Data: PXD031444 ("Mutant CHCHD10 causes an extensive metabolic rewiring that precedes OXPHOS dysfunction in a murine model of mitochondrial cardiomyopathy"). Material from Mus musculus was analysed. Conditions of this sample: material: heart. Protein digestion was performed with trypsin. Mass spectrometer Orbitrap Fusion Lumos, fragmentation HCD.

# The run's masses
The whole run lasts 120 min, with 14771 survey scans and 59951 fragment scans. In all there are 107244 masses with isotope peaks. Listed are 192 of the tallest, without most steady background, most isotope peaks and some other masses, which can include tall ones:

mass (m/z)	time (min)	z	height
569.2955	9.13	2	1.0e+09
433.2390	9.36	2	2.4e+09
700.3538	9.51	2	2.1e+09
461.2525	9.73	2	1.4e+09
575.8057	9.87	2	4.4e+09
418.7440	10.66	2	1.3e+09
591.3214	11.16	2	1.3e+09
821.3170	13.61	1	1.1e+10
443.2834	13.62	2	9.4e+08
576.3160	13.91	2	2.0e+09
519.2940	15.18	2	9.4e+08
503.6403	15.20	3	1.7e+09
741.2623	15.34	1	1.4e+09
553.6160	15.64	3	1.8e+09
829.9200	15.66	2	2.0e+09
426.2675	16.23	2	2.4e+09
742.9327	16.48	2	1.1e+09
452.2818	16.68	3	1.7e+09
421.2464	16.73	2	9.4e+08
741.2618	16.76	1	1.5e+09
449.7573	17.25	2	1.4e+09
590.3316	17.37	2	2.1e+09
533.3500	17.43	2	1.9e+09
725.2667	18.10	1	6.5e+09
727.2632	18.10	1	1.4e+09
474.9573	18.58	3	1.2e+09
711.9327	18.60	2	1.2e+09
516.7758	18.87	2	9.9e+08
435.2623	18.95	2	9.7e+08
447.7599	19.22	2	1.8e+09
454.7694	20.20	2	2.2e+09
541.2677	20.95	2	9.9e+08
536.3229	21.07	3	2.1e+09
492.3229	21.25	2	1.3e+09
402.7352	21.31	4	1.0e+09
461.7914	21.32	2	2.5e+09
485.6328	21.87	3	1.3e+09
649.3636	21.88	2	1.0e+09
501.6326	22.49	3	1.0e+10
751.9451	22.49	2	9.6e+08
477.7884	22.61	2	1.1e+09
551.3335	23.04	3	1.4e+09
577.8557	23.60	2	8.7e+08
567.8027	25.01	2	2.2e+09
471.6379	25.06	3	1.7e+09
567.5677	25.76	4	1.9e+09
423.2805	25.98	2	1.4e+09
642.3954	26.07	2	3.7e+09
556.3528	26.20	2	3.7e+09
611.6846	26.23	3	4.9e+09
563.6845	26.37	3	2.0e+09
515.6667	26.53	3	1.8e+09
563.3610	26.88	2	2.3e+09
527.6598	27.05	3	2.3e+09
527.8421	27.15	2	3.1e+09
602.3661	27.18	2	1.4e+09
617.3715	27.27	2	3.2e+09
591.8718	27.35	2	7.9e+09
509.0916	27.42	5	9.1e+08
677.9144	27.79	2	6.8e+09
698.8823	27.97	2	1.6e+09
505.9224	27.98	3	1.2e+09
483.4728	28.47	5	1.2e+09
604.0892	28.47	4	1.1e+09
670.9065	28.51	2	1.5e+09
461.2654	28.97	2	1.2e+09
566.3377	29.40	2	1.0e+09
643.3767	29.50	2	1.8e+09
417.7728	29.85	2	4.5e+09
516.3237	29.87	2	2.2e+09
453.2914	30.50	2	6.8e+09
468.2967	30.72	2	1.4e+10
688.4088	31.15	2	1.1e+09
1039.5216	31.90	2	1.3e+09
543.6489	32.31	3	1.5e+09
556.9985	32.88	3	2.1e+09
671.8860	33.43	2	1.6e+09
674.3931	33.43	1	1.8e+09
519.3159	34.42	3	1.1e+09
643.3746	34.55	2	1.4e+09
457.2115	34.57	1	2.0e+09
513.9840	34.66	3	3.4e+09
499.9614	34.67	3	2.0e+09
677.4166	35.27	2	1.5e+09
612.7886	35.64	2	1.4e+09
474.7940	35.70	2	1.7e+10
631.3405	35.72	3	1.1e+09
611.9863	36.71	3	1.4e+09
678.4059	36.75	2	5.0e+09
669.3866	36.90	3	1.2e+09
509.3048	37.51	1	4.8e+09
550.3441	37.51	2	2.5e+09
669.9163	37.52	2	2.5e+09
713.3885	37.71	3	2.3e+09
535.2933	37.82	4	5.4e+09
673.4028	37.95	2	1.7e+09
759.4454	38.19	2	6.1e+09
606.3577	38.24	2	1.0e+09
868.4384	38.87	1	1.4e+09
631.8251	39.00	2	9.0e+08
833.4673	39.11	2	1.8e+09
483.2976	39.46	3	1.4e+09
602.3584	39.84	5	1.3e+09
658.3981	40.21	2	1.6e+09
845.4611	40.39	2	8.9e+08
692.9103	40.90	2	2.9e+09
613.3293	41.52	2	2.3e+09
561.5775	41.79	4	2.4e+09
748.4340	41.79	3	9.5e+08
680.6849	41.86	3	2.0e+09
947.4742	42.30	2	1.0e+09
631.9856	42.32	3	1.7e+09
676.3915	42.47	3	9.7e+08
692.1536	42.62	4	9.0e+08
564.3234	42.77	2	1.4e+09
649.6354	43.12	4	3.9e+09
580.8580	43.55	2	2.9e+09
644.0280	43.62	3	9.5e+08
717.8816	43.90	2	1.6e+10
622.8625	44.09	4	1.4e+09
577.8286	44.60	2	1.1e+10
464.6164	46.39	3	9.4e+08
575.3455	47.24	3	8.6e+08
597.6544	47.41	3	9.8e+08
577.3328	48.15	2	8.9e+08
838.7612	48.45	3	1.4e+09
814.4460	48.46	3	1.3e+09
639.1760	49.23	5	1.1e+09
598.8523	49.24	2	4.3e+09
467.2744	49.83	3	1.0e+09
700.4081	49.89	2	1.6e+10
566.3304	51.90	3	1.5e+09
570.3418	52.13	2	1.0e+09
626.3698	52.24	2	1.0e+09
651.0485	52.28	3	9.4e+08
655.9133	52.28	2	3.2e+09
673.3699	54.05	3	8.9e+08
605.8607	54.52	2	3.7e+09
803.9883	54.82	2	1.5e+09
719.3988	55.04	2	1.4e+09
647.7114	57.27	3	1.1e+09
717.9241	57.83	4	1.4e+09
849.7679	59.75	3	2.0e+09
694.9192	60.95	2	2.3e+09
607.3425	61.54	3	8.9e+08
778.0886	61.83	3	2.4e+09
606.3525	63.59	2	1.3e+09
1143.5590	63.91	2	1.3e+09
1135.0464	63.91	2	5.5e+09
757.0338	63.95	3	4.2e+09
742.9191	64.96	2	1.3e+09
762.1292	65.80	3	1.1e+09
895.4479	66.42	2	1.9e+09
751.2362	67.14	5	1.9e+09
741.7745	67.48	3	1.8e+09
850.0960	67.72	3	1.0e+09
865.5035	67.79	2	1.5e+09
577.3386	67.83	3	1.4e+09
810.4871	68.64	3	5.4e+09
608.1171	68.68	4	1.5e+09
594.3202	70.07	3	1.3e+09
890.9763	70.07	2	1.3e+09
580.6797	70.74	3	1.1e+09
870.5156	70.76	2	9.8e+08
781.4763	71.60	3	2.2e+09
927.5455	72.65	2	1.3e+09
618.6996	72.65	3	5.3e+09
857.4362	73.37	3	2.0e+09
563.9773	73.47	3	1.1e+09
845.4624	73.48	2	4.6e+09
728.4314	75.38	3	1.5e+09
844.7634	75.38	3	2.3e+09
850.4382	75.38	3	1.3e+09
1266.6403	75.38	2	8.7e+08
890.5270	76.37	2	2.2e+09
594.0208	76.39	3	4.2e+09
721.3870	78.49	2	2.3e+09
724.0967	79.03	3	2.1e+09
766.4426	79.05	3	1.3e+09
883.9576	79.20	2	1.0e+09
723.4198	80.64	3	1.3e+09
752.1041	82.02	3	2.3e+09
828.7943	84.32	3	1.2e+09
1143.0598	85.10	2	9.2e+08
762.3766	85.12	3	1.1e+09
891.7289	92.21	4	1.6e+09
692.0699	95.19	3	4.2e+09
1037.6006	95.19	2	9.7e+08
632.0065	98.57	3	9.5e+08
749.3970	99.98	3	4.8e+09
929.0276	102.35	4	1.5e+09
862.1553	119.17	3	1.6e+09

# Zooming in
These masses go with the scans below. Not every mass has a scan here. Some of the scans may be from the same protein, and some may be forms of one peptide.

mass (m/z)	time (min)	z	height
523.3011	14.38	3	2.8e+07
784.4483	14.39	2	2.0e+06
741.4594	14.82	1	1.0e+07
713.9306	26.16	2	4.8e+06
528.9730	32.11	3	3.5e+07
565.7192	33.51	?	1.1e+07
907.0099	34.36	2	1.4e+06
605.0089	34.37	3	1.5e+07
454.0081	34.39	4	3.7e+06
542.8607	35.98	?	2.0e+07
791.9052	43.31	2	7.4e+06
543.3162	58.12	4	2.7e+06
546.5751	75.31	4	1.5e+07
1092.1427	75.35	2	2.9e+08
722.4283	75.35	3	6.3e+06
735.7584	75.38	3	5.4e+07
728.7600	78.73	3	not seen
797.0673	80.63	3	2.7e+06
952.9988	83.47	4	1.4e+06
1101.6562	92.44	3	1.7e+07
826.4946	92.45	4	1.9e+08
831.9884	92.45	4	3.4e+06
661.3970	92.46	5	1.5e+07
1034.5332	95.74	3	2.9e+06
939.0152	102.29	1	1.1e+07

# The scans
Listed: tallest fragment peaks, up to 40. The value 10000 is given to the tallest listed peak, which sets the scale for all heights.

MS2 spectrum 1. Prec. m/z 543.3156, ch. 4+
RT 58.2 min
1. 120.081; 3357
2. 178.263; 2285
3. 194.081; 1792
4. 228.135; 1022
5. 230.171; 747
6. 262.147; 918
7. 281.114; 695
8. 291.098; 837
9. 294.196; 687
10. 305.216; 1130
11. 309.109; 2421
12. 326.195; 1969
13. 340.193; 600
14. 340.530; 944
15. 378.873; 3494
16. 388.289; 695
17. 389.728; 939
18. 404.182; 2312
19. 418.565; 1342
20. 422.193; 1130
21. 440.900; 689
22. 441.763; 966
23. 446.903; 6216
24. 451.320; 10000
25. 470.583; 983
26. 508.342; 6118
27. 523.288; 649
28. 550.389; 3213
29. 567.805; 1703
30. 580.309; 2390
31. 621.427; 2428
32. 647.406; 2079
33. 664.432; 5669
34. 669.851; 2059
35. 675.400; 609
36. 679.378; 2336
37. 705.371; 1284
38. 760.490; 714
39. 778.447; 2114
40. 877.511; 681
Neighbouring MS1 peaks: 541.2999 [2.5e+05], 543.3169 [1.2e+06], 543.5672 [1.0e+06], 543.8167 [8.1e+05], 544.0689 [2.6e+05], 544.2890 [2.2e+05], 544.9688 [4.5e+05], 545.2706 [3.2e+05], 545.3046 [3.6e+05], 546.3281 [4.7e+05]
Ion assignments: {"y(1) +K(+304.21)": 451.320, "y(2) +G": 508.342, "y(3) +I": 621.427, "b(2) +(+304.21)-AM(+15.99)": 523.288, "b(3) +G": 580.309, "b(4) +V": 679.378, "b(5) +V": 778.447, "b(6) +V": 877.511, "tag ion": 305.216}
Assignment: (+304.21)-AM(+15.99)GVVVATGVNTEIGK(+304.21) (confident)

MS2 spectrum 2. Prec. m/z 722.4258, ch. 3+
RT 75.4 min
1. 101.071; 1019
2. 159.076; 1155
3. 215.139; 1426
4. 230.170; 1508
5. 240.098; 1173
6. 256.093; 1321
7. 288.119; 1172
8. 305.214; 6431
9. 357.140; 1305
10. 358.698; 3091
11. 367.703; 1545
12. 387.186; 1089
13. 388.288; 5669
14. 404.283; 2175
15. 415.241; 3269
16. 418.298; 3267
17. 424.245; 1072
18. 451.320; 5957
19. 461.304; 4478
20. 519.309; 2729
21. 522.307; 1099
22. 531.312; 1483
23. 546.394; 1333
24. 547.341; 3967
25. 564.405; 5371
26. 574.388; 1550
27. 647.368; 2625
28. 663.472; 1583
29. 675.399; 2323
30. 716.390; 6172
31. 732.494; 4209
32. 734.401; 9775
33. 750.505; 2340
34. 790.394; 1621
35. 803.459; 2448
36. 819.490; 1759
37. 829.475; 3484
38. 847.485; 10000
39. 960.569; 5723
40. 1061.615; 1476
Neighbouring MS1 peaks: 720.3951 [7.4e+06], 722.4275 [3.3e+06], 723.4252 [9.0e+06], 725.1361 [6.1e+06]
Ion assignments: {"y(1) +K(+304.21)": 451.320, "y(2) +I": 564.405, "y(3) +V": 663.472, "y(4) +S(-18.01)": 732.494, "b(1) +(+304.21)-V": 404.283, "b(2) +D": 519.309, "b(3) +Q": 647.368, "b(4) +S": 734.401, "b(5) +I": 847.485, "b(6) +L": 960.569, "b(7) +T": 1061.615, "y(2)-H2O": 546.394, "b(4)-H2O": 716.390, "b(5)-H2O": 829.475, "a(5)": 819.490, "internal TG": 159.076, "internal LT": 215.139, "internal TGE": 288.119, "imm(Q)": 101.071, "tag ion": 305.214}
Assignment: (+304.21)-VDQSILTGESVS(-18.01)VIK(+304.21) (unlikely) / (+304.21)-VDQSILTGE(-18.01)SVSVIK(+304.21) (unlikely) / (+304.21)-VDQSILTGES(-18.01)VSVIK(+304.21) (unlikely)

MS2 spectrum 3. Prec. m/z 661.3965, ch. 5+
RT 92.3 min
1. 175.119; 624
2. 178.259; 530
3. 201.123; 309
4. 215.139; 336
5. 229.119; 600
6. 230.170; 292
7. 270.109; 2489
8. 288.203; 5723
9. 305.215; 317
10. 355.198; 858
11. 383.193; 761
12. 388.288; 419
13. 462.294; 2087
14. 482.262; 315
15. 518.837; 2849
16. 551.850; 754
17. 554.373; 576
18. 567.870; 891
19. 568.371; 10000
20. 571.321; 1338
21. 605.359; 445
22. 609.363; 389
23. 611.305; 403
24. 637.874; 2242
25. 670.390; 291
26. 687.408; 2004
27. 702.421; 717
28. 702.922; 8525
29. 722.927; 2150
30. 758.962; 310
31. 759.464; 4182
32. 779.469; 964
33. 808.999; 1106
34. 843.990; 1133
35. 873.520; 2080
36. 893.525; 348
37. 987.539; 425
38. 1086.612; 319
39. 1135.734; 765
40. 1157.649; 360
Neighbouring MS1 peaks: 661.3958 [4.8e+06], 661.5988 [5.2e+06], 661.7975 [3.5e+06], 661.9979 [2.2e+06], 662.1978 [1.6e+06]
Ion assignments: {"y(1) +R": 175.119, "y(2) +I": 288.203, "y(5) +PAD": 571.321, "y(6) +V": 670.390, "y(7)++ +K(+304.21)": 551.850, "y(8)++ +D": 609.363, "y(9)++ +G": 637.874, "y(10)++ +V": 687.408, "y(11)++ +A": 722.927, "y(12)++ +I": 779.469, "y(13)++ +E": 843.990, "y(14)++ +V": 893.525, "b(3)++ +(+304.21)-AK(+304.21)D": 462.294, "b(4)++ +I": 518.837, "b(5) +V": 1135.734, "b(5)++": 568.371, "b(8)++ +PGD": 702.922, "b(9)++ +I": 759.464, "b(10)++ +V": 808.999, "b(11)++ +E": 873.520, "internal DI-CO": 201.123, "internal DI": 229.119, "internal PGD": 270.109, "internal PGDI": 383.193, "internal PGDIV": 482.262, "internal GDK(+304.21)": 605.359, "internal PGDIVE": 611.305, "tag ion": 305.215}
Assignment: (+304.21)-AK(+304.21)DIVPGDIVEIAVGDK(+304.21)VPADIR (confident)

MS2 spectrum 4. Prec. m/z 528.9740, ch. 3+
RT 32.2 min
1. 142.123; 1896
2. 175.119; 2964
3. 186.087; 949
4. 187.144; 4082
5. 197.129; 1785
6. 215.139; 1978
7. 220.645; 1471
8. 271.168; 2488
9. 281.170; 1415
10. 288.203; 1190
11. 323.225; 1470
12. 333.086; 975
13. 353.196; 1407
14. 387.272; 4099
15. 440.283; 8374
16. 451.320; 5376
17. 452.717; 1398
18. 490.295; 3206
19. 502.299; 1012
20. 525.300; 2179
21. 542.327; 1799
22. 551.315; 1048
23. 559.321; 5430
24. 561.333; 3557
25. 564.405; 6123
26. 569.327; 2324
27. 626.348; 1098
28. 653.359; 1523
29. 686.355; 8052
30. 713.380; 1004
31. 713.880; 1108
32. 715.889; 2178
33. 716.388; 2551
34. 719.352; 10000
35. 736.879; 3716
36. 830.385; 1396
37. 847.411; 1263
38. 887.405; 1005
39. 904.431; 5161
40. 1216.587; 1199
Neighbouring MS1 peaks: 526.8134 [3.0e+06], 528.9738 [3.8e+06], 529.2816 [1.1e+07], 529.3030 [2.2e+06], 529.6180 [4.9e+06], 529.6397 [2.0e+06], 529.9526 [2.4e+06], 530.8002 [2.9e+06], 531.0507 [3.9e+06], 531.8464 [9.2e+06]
Ion assignments: {"y(1) +K(+304.21)": 451.320, "y(2) +I": 564.405, "b(2) +(+304.21)-AN": 490.295, "b(3) +A": 561.333, "b(6)-H2O": 904.431}
Assignment: (+304.21)-ANAC(+57.02)NSVIK(+304.21) (confident)
Probable co-eluting peptide: (+304.21)-ITYGQC(+57.02)GDVLR [z=3] - y(1) 175.119, y(2) 288.203, y(3) 387.272, y(4) 502.299, y(5) 559.321, y(6) 719.352, y(7) 847.411

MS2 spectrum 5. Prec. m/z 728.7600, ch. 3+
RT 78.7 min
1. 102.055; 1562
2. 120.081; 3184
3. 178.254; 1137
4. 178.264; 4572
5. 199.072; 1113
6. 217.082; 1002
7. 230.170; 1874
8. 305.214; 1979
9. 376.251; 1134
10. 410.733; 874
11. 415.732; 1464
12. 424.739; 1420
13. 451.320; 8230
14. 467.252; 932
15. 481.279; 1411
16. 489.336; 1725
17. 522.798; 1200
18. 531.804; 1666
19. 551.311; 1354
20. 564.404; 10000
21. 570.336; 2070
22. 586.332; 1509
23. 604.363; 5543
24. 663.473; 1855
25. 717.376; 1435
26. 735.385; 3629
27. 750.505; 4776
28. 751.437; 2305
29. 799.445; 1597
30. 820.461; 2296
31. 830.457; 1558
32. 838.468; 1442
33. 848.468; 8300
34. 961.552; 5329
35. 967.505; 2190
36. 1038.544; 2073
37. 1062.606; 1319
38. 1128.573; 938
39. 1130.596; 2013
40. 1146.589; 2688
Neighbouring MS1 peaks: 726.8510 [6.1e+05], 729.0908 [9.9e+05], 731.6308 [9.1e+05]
Ion assignments: {"y(1) +K(+304.21)": 451.320, "y(2) +I": 564.404, "y(3) +V": 663.473, "y(4) +S": 750.505, "b(4)": 735.385, "b(5) +I": 848.468, "b(6) +L": 961.552, "b(7) +T": 1062.606, "b(4)-H2O": 717.376, "b(5)-H2O": 830.457, "internal Q(+0.98)S-H2O": 199.072, "internal Q(+0.98)S": 217.082, "imm(E)": 102.055, "tag ion": 305.214}
Assignment: (+304.21)-VDQ(+0.98)SILTGESVSVIK(+304.21) (probable)

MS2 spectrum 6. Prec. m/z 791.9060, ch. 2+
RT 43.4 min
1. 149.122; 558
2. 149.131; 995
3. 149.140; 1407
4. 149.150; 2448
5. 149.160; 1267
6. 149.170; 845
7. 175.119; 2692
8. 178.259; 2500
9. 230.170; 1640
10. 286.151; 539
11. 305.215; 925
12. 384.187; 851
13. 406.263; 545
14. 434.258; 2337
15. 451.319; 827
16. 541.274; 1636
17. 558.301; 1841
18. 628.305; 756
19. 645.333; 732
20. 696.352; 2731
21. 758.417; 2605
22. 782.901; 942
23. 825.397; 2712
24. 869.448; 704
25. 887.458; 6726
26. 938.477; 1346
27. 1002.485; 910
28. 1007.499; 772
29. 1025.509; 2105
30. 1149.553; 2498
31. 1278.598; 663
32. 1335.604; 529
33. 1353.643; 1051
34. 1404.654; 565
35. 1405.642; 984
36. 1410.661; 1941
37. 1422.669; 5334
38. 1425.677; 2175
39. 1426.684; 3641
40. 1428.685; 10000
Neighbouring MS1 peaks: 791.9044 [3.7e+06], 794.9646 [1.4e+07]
Ion assignments: {"y(1) +R": 175.119, "y(5)": 558.301, "y(6) +S": 645.333, "y(7) +L": 758.417, "y(8) +E": 887.458, "y(9) +D": 1002.485, "y(10) +F": 1149.553, "b(1) +(+304.21)-E": 434.258, "b(3) +FD": 696.352, "b(4) +E": 825.397, "b(5) +L": 938.477, "b(6) +S": 1025.509, "y(2)-NH3": 286.151, "y(5)-NH3": 541.274, "y(6)-NH3": 628.305, "y(8)-H2O": 869.448, "b(6)-H2O": 1007.499, "a(1)": 406.263, "prec-H2O++": 782.901, "internal PSAQ": 384.187, "tag ion": 305.215}
Assignment: (+304.21)-EFDELSPSAQR (confident)

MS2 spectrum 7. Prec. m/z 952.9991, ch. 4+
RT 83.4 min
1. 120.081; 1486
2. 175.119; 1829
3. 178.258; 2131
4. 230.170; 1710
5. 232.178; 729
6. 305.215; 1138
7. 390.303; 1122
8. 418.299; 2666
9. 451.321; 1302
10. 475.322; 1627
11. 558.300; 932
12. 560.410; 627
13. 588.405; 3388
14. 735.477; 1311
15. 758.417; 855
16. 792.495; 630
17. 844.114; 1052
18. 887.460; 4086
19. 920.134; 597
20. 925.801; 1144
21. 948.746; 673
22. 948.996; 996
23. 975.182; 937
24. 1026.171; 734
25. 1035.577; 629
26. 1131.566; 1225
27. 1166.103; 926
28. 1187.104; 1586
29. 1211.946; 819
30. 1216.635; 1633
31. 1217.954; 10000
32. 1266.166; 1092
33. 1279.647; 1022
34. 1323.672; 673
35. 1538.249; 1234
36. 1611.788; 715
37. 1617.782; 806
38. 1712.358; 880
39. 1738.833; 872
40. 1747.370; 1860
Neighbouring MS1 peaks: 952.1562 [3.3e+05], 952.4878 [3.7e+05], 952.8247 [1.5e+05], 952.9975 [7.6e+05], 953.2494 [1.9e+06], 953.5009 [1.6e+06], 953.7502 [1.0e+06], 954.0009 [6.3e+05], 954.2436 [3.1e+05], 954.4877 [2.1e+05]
Compared with scan 6, the neutral mass is about 2226.17 Da heavier. Shared peaks include scan 6's y(1), y(5), y(7) and y(8).
Ion assignments: {"y(1) +R": 175.119, "y(5)": 558.300, "y(7) +LS": 758.417, "y(8) +E": 887.460, "y(20)+++": 844.114, "b(1) +(+304.21)-I": 418.299, "b(2) +G": 475.322, "b(3) +I": 588.405, "b(4) +F": 735.477, "b(5) +G": 792.495, "b(7) +QD": 1035.577, "b(9) +ED": 1279.647, "a(1)": 390.303, "a(3)": 560.410, "prec-NH3++++": 948.746, "imm(F)": 120.081, "tag ion": 305.215, "prec-NH3++++ isotope": 948.996}
Assignment: (+304.21)-IGIFGQDEDVTSK(+304.21)AFTGREFDELSPSAQR (probable)

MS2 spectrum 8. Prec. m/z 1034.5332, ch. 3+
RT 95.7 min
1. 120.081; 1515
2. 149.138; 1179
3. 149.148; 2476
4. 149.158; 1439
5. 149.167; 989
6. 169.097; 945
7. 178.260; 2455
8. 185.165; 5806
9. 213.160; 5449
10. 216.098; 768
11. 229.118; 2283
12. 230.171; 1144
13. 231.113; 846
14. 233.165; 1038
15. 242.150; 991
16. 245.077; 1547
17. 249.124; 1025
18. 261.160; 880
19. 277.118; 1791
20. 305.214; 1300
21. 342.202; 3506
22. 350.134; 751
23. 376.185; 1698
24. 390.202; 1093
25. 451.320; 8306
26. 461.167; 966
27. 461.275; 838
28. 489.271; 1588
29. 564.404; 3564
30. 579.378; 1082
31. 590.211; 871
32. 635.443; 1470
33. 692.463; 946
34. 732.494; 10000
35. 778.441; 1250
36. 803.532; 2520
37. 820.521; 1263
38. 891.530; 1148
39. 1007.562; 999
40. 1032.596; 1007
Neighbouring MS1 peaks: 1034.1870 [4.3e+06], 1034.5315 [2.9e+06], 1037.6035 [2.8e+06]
Ion assignments: {"y(1) +K(+304.21)": 451.320, "y(2) +L": 564.404, "y(3) +A": 635.443, "y(4) +P": 732.494, "y(5) +A": 803.532, "y(7) +ND": 1032.596, "b(2) +IV": 213.160, "b(3) +E": 342.202, "b(4) +F": 489.271, "a(2)": 185.165, "a(4)": 461.275, "internal AP": 169.097, "internal QS": 216.098, "internal VE": 229.118, "internal FL-CO": 233.165, "internal LQ": 242.150, "internal DE": 245.077, "internal EF-CO": 249.124, "internal FL": 261.160, "internal EF": 277.118, "internal SFD": 350.134, "internal VEF": 376.185, "internal EFL": 390.202, "imm(F)": 120.081, "tag ion": 305.214}
Assignment: IVEFLQSFDEITAM(+15.99)TGDGVNDAPALK(+304.21) (probable)

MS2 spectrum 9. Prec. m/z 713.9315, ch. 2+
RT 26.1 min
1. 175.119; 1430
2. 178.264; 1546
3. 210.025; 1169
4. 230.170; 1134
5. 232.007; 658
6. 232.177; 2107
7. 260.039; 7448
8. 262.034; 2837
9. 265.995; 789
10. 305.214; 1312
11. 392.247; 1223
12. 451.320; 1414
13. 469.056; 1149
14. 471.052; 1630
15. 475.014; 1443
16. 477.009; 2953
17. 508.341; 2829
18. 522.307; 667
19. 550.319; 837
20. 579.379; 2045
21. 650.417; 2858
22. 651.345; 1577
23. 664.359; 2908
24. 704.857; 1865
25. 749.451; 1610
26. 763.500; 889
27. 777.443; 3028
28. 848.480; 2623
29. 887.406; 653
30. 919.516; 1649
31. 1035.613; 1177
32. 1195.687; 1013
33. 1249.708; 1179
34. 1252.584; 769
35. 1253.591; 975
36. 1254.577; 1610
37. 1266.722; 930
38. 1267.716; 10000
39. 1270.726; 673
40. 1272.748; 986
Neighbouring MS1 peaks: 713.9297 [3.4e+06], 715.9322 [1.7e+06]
Ion assignments: {"y(1) +K(+304.21)": 451.320, "y(2) +G": 508.341, "y(3) +A": 579.379, "y(4) +A": 650.417, "y(5) +I": 763.500, "y(8) +GTN": 1035.613, "b(1) +(+304.21)-S": 392.247, "b(3) +GT": 550.319, "b(4) +N": 664.359, "b(5) +I": 777.443, "b(6) +A": 848.480, "b(7) +A": 919.516, "a(5)": 749.451, "tag ion": 305.214}
Assignment: (+304.21)-SGTNIAAGK(+304.21) (confident)

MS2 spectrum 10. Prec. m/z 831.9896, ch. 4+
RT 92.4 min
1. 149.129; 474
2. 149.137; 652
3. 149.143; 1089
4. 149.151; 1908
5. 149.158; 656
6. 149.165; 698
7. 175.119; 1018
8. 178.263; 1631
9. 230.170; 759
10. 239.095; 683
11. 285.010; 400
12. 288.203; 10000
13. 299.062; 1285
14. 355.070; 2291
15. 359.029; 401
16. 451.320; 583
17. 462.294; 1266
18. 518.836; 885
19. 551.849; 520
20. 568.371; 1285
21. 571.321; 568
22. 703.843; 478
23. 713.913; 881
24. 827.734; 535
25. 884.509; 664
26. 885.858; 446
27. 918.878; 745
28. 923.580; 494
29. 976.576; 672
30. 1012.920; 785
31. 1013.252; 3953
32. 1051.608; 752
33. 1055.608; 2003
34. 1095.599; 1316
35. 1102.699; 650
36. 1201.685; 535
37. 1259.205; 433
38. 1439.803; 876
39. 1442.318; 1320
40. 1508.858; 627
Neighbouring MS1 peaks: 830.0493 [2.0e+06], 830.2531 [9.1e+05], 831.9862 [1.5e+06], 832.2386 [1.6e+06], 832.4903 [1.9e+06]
Compared with scan 3, the neutral mass is about 21.98 Da heavier. The peaks in common include scan 3's b(3)++, b(4)++, b(5)++, y(1), y(2), y(5) and y(7)++. Moved by the same mass, divided by the ion's charge: scan 3's b(8)++ to 713.913, b(11)++ to 884.509.
Ion assignments: {"y(1) +R": 175.119, "y(2) +I": 288.203, "y(5) +PAD": 571.321, "y(7) +K(+304.21)V": 1102.699, "y(7)++": 551.849, "y(18)++": 1095.599, "y(20)++ +IV": 1201.685, "y(21)++ +D": 1259.205, "b(3) +(+304.21)-AK(+304.21)D": 923.580, "b(3)++": 462.294, "b(4)++ +I": 518.836, "b(5)++ +V": 568.371, "b(8)++ +PGD(+21.98)": 713.913, "b(11)++ +IVE": 884.509, "b(13)++ +IA": 976.576, "b(17)+++": 885.858, "b(18)+++ +V": 918.878, "b(21)+++ +PAD": 1013.252, "prec-NH3++++": 827.734}
Assignment: (+304.21)-AK(+304.21)DIVPGDIVEIAVGDK(+304.21)VPADIR + a sodium ion in place of a proton (+21.982 Da) (site open) (probable)

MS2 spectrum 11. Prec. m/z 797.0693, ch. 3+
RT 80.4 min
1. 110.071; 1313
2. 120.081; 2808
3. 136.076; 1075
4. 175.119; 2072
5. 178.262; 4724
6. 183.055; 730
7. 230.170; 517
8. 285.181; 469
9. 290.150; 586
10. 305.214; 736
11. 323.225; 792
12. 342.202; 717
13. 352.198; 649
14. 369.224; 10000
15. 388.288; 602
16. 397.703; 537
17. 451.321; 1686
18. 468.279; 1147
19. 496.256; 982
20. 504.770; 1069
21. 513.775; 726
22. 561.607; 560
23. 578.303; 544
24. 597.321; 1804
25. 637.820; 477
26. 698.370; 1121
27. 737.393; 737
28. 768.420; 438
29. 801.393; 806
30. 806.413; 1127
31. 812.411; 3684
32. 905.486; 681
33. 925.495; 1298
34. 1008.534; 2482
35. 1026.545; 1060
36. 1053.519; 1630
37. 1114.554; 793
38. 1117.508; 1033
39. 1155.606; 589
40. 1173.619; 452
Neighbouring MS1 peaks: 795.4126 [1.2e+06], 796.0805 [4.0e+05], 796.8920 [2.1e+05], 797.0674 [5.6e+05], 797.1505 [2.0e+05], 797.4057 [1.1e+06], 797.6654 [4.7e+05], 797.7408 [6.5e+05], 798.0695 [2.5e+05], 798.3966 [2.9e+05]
Ion assignments: {"y(1) +R": 175.119, "y(3) +PP": 369.224, "y(7)": 801.393, "y(10) +GC(+57.02)V": 1117.508, "b(1) +(+304.21)-Y": 468.279, "b(2) +E": 597.321, "b(3) +T": 698.370, "b(4) +N": 812.411, "b(5) +L": 925.495, "b(6) +T": 1026.545, "b(7) +F": 1173.619, "y(3)-NH3": 352.198, "y(7)-CH4SO": 737.393, "y(10)-CH4SO": 1053.519, "b(6)-H2O": 1008.534, "b(7)-H2O": 1155.606, "imm(F)": 120.081, "imm(Y)": 136.076, "tag ion": 305.214}
Assignment: (+304.21)-YETNLTFVGC(+57.02)VGM(+15.99)LDPPR (confident)

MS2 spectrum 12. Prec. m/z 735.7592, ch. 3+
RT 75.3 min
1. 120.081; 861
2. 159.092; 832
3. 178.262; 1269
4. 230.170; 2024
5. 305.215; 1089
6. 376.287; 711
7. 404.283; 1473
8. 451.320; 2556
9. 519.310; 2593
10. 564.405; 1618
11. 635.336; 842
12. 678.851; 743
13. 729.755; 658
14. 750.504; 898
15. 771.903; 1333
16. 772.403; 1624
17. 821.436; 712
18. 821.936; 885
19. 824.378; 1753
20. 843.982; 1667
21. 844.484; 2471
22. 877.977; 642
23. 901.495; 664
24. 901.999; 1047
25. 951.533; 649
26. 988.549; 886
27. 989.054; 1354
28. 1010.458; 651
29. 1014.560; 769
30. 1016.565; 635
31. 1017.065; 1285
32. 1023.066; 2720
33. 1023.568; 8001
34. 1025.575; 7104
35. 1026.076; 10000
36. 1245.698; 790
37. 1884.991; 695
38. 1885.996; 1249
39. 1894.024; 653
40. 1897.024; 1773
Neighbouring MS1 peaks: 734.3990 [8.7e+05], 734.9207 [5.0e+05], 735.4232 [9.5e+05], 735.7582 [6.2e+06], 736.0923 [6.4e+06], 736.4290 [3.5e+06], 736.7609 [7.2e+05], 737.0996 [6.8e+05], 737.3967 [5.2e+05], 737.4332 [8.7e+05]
Ion assignments: {"y(1) +K(+304.21)": 451.320, "y(2) +I": 564.405, "y(4) +SV": 750.504, "y(9)": 1245.698, "y(13)++": 843.982, "y(14)++ +D": 901.495, "b(1) +(+304.21)-V": 404.283, "b(2) +D": 519.310, "a(1)": 376.287, "prec-H2O+++": 729.755, "tag ion": 305.215, "y(13)++ isotope": 844.484, "y(14)++ isotope": 901.999}
Assignment: (+304.21)-VDQSILTGESVSVIK(+304.21) with a sodium ion in place of a proton (+21.982 Da); the site is not settled (possible)

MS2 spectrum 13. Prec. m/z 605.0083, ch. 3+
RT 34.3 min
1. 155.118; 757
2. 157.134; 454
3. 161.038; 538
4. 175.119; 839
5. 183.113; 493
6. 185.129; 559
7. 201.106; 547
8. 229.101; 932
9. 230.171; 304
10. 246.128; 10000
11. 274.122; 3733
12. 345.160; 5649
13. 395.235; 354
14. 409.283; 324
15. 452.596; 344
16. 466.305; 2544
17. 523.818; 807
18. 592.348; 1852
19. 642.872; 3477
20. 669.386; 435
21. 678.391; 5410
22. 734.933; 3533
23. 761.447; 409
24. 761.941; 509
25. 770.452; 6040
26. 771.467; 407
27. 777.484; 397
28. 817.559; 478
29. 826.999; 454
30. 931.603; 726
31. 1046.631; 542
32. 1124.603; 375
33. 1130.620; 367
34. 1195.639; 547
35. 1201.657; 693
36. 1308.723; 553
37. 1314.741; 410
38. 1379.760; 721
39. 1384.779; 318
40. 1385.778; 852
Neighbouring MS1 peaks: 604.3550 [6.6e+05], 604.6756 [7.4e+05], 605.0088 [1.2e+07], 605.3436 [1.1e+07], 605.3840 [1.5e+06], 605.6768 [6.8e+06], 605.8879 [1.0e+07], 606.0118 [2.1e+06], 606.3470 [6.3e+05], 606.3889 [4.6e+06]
Ion assignments: {"y(1) +R": 175.119, "y(4) +PLK(+304.21)": 817.559, "y(4)++": 409.283, "y(5) +N": 931.603, "y(5)++": 466.305, "y(6) +D": 1046.631, "y(6)++": 523.818, "y(7)++ +H": 592.348, "y(8)++ +T": 642.872, "y(9)++ +A": 678.391, "y(10)++ +L": 734.933, "y(11)++ +A": 770.452, "y(12)++ +L": 826.999, "b(2) +C(+57.02)L": 274.122, "b(3) +A": 345.160, "y(9)-H2O++": 669.386, "y(11)-H2O++": 761.447, "y(11)-NH3++": 761.941, "a(2)": 246.128, "internal LA-CO": 157.134, "internal LA": 185.129}
Assignment: C(+57.02)LALATHDNPLK(+304.21)R (confident)

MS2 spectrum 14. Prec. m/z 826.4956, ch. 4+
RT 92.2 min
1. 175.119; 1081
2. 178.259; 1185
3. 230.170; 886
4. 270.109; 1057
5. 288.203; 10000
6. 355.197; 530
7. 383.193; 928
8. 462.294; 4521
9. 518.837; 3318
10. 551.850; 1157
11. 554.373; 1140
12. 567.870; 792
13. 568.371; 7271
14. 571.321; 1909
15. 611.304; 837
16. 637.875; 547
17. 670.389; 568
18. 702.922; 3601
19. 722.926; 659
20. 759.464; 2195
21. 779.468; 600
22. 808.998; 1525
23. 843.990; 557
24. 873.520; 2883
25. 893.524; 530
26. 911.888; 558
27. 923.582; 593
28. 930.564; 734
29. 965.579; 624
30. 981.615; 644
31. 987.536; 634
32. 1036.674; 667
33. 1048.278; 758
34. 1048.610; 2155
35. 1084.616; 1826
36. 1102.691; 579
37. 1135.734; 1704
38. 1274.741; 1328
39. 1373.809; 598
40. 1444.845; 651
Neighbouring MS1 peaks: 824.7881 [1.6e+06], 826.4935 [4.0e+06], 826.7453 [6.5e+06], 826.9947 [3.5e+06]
The same neutral mass as scan 3, in a different charge state and at about the same time. Recurring here: scan 3's y(5), y(6), y(7)++, y(9)++, y(11)++, y(12)++, y(13)++ and y(14)++.
Ion assignments: {"y(1) +R": 175.119, "y(2) +I": 288.203, "y(5) +PAD": 571.321, "y(6) +V": 670.389, "y(7) +K(+304.21)": 1102.691, "y(7)++": 551.850, "y(9) +GD": 1274.741, "y(9)++": 637.875, "y(10) +V": 1373.809, "y(11) +A": 1444.845, "y(11)++": 722.926, "y(12)++ +I": 779.468, "y(13)++ +E": 843.990, "y(14)++ +V": 893.524, "y(18)++": 1084.616, "b(3) +(+304.21)-AK(+304.21)D": 923.582, "b(3)++": 462.294, "b(4) +I": 1036.674, "b(4)++": 518.837, "b(5) +V": 1135.734, "b(5)++": 568.371, "b(8)++ +PGD": 702.922, "b(9)++ +I": 759.464, "b(10)++ +V": 808.998, "b(11)++ +E": 873.520, "b(13)++ +IA": 965.579, "internal PGD": 270.109, "internal PGDI": 383.193, "internal PGDIVE": 611.304}
Assignment: (+304.21)-AK(+304.21)DIVPGDIVEIAVGDK(+304.21)VPADIR (confident)

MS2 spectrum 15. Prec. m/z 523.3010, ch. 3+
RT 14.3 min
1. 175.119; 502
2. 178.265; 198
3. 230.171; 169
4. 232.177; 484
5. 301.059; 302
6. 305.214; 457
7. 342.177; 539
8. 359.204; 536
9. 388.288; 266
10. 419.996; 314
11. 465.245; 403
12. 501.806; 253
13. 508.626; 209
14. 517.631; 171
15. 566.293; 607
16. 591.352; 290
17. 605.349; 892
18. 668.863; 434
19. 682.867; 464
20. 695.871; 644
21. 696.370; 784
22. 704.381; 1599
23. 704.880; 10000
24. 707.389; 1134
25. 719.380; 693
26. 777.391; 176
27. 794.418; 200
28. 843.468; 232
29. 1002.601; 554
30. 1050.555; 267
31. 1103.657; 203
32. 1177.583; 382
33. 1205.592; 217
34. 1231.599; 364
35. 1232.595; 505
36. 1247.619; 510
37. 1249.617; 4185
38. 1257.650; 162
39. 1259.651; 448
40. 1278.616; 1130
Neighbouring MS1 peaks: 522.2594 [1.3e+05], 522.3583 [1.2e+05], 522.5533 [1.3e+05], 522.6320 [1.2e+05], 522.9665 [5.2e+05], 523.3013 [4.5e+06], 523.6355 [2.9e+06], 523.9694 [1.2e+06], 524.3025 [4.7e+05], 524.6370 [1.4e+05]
Ion assignments: {"y(1) +R": 175.119, "y(3) +PS": 359.204, "y(6) +PNK(+304.21)": 1002.601, "y(6)++": 501.806, "y(7) +T": 1103.657, "b(1) +(+304.21)-C(+57.02)": 465.245, "b(2) +T": 566.293, "b(4) +PN": 777.391, "b(5)++ +K(+304.21)": 605.349, "y(3)-NH3": 342.177, "prec-NH3+++": 517.631, "tag ion": 305.214}
Assignment: (+304.21)-C(+57.02)TPNK(+304.21)PSR (confident)

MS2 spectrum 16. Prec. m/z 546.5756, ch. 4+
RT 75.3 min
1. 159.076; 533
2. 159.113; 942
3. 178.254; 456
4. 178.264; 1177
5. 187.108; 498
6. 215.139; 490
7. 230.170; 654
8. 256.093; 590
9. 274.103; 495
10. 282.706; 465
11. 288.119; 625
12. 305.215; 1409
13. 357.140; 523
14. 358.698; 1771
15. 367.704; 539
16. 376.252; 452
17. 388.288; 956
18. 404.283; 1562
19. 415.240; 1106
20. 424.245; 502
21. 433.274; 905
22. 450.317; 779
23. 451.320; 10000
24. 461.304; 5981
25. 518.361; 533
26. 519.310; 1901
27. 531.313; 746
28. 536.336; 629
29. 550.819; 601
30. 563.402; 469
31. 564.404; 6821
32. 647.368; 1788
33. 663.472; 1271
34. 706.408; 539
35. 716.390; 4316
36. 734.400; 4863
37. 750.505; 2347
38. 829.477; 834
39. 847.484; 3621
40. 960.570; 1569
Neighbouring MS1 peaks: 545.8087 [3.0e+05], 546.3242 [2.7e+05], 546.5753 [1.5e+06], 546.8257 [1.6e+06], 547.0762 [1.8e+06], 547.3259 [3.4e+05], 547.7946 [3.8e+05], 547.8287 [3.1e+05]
Compared with scan 5, the neutral mass is about 0.98 Da lighter. Shared peaks include that scan's y(1), y(2), y(3) and y(4). Moved by the same mass: scan 5's b(4) to 734.400, b(5) to 847.484, b(6) to 960.570.
Ion assignments: {"y(1) +K(+304.21)": 451.320, "y(2) +I": 564.404, "y(2)++": 282.706, "y(3) +V": 663.472, "y(4) +S": 750.505, "b(1) +(+304.21)-V": 404.283, "b(2) +D": 519.310, "b(3) +Q": 647.368, "b(4) +S": 734.400, "b(5) +I": 847.484, "b(6) +L": 960.570, "b(4)-H2O": 716.390, "b(5)-H2O": 829.477, "a(4)": 706.408, "internal TG": 159.076, "internal SV-CO": 159.113, "internal SV": 187.108, "internal LT": 215.139, "internal GES-H2O": 256.093, "internal GES": 274.103, "internal TGE": 288.119, "tag ion": 305.215}
Assignment: (+304.21)-VDQSILTGESVSVIK(+304.21) (confident)

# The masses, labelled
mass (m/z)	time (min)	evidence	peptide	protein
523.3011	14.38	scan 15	(+304.21)-C(+57.02)TPNK(+304.21)PSR	Atp2a2
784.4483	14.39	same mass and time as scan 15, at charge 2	(+304.21)-C(+57.02)TPNK(+304.21)PSR	Atp2a2
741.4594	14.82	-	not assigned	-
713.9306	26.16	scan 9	(+304.21)-SGTNIAAGK(+304.21)	Atp2a2 (or a close relative)
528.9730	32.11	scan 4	(+304.21)-ANAC(+57.02)NSVIK(+304.21)	Atp2a2
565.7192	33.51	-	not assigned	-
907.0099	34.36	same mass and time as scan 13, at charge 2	C(+57.02)LALATHDNPLK(+304.21)R	Atp2a2
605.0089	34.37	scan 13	C(+57.02)LALATHDNPLK(+304.21)R	Atp2a2
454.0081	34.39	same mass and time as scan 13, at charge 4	C(+57.02)LALATHDNPLK(+304.21)R	Atp2a2
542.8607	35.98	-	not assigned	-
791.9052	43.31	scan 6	(+304.21)-EFDELSPSAQR	Atp2a2
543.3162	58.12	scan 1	(+304.21)-AM(+15.99)GVVVATGVNTEIGK(+304.21)	Atp2a2
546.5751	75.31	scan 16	(+304.21)-VDQSILTGESVSVIK(+304.21)	Atp2a2 (or a close relative)
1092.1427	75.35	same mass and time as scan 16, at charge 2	(+304.21)-VDQSILTGESVSVIK(+304.21)	Atp2a2 (or a close relative)
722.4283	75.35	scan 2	(+304.21)-VDQSILTGESVS(-18.01)VIK(+304.21) (site uncertain)	Atp2a2 (or a close relative)
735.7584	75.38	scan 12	(+304.21)-VDQSILTGESVSVIK(+304.21) + a sodium ion in place of a proton (+21.982 Da) (site open) (only a guess)	Atp2a2 (or a close relative), if the peptide is right
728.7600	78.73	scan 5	(+304.21)-VDQ(+0.98)SILTGESVSVIK(+304.21)	Atp2a2 (or a close relative)
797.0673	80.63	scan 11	(+304.21)-YETNLTFVGC(+57.02)VGM(+15.99)LDPPR	Atp2a2
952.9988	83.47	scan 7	(+304.21)-IGIFGQDEDVTSK(+304.21)AFTGREFDELSPSAQR	Atp2a2
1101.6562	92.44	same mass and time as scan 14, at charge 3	(+304.21)-AK(+304.21)DIVPGDIVEIAVGDK(+304.21)VPADIR	Atp2a2
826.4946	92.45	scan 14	(+304.21)-AK(+304.21)DIVPGDIVEIAVGDK(+304.21)VPADIR	Atp2a2
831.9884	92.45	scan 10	(+304.21)-AK(+304.21)DIVPGDIVEIAVGDK(+304.21)VPADIR with a sodium ion in place of a proton (+21.982 Da); the site is not settled	Atp2a2
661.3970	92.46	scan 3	(+304.21)-AK(+304.21)DIVPGDIVEIAVGDK(+304.21)VPADIR	Atp2a2
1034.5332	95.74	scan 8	IVEFLQSFDEITAM(+15.99)TGDGVNDAPALK(+304.21)	Atp2a2
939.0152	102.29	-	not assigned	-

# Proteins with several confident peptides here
- Scans 1, 2, 3, 4, 5, 6, 7, 8, 9, 10, 11, 13, 14, 15 and 16: 11 peptides of Sarcoplasmic/endoplasmic reticulum calcium ATPase 2 (Atp2a2, O55143). These scans cover residues 142-164, 175-189, 210-234, 468-476, 498-505, 560-572, 586-603, 638-666 and 686-711 of its 1044 residues. 2 of the peptides could also come from a close relative. Scan 12 may belong here too.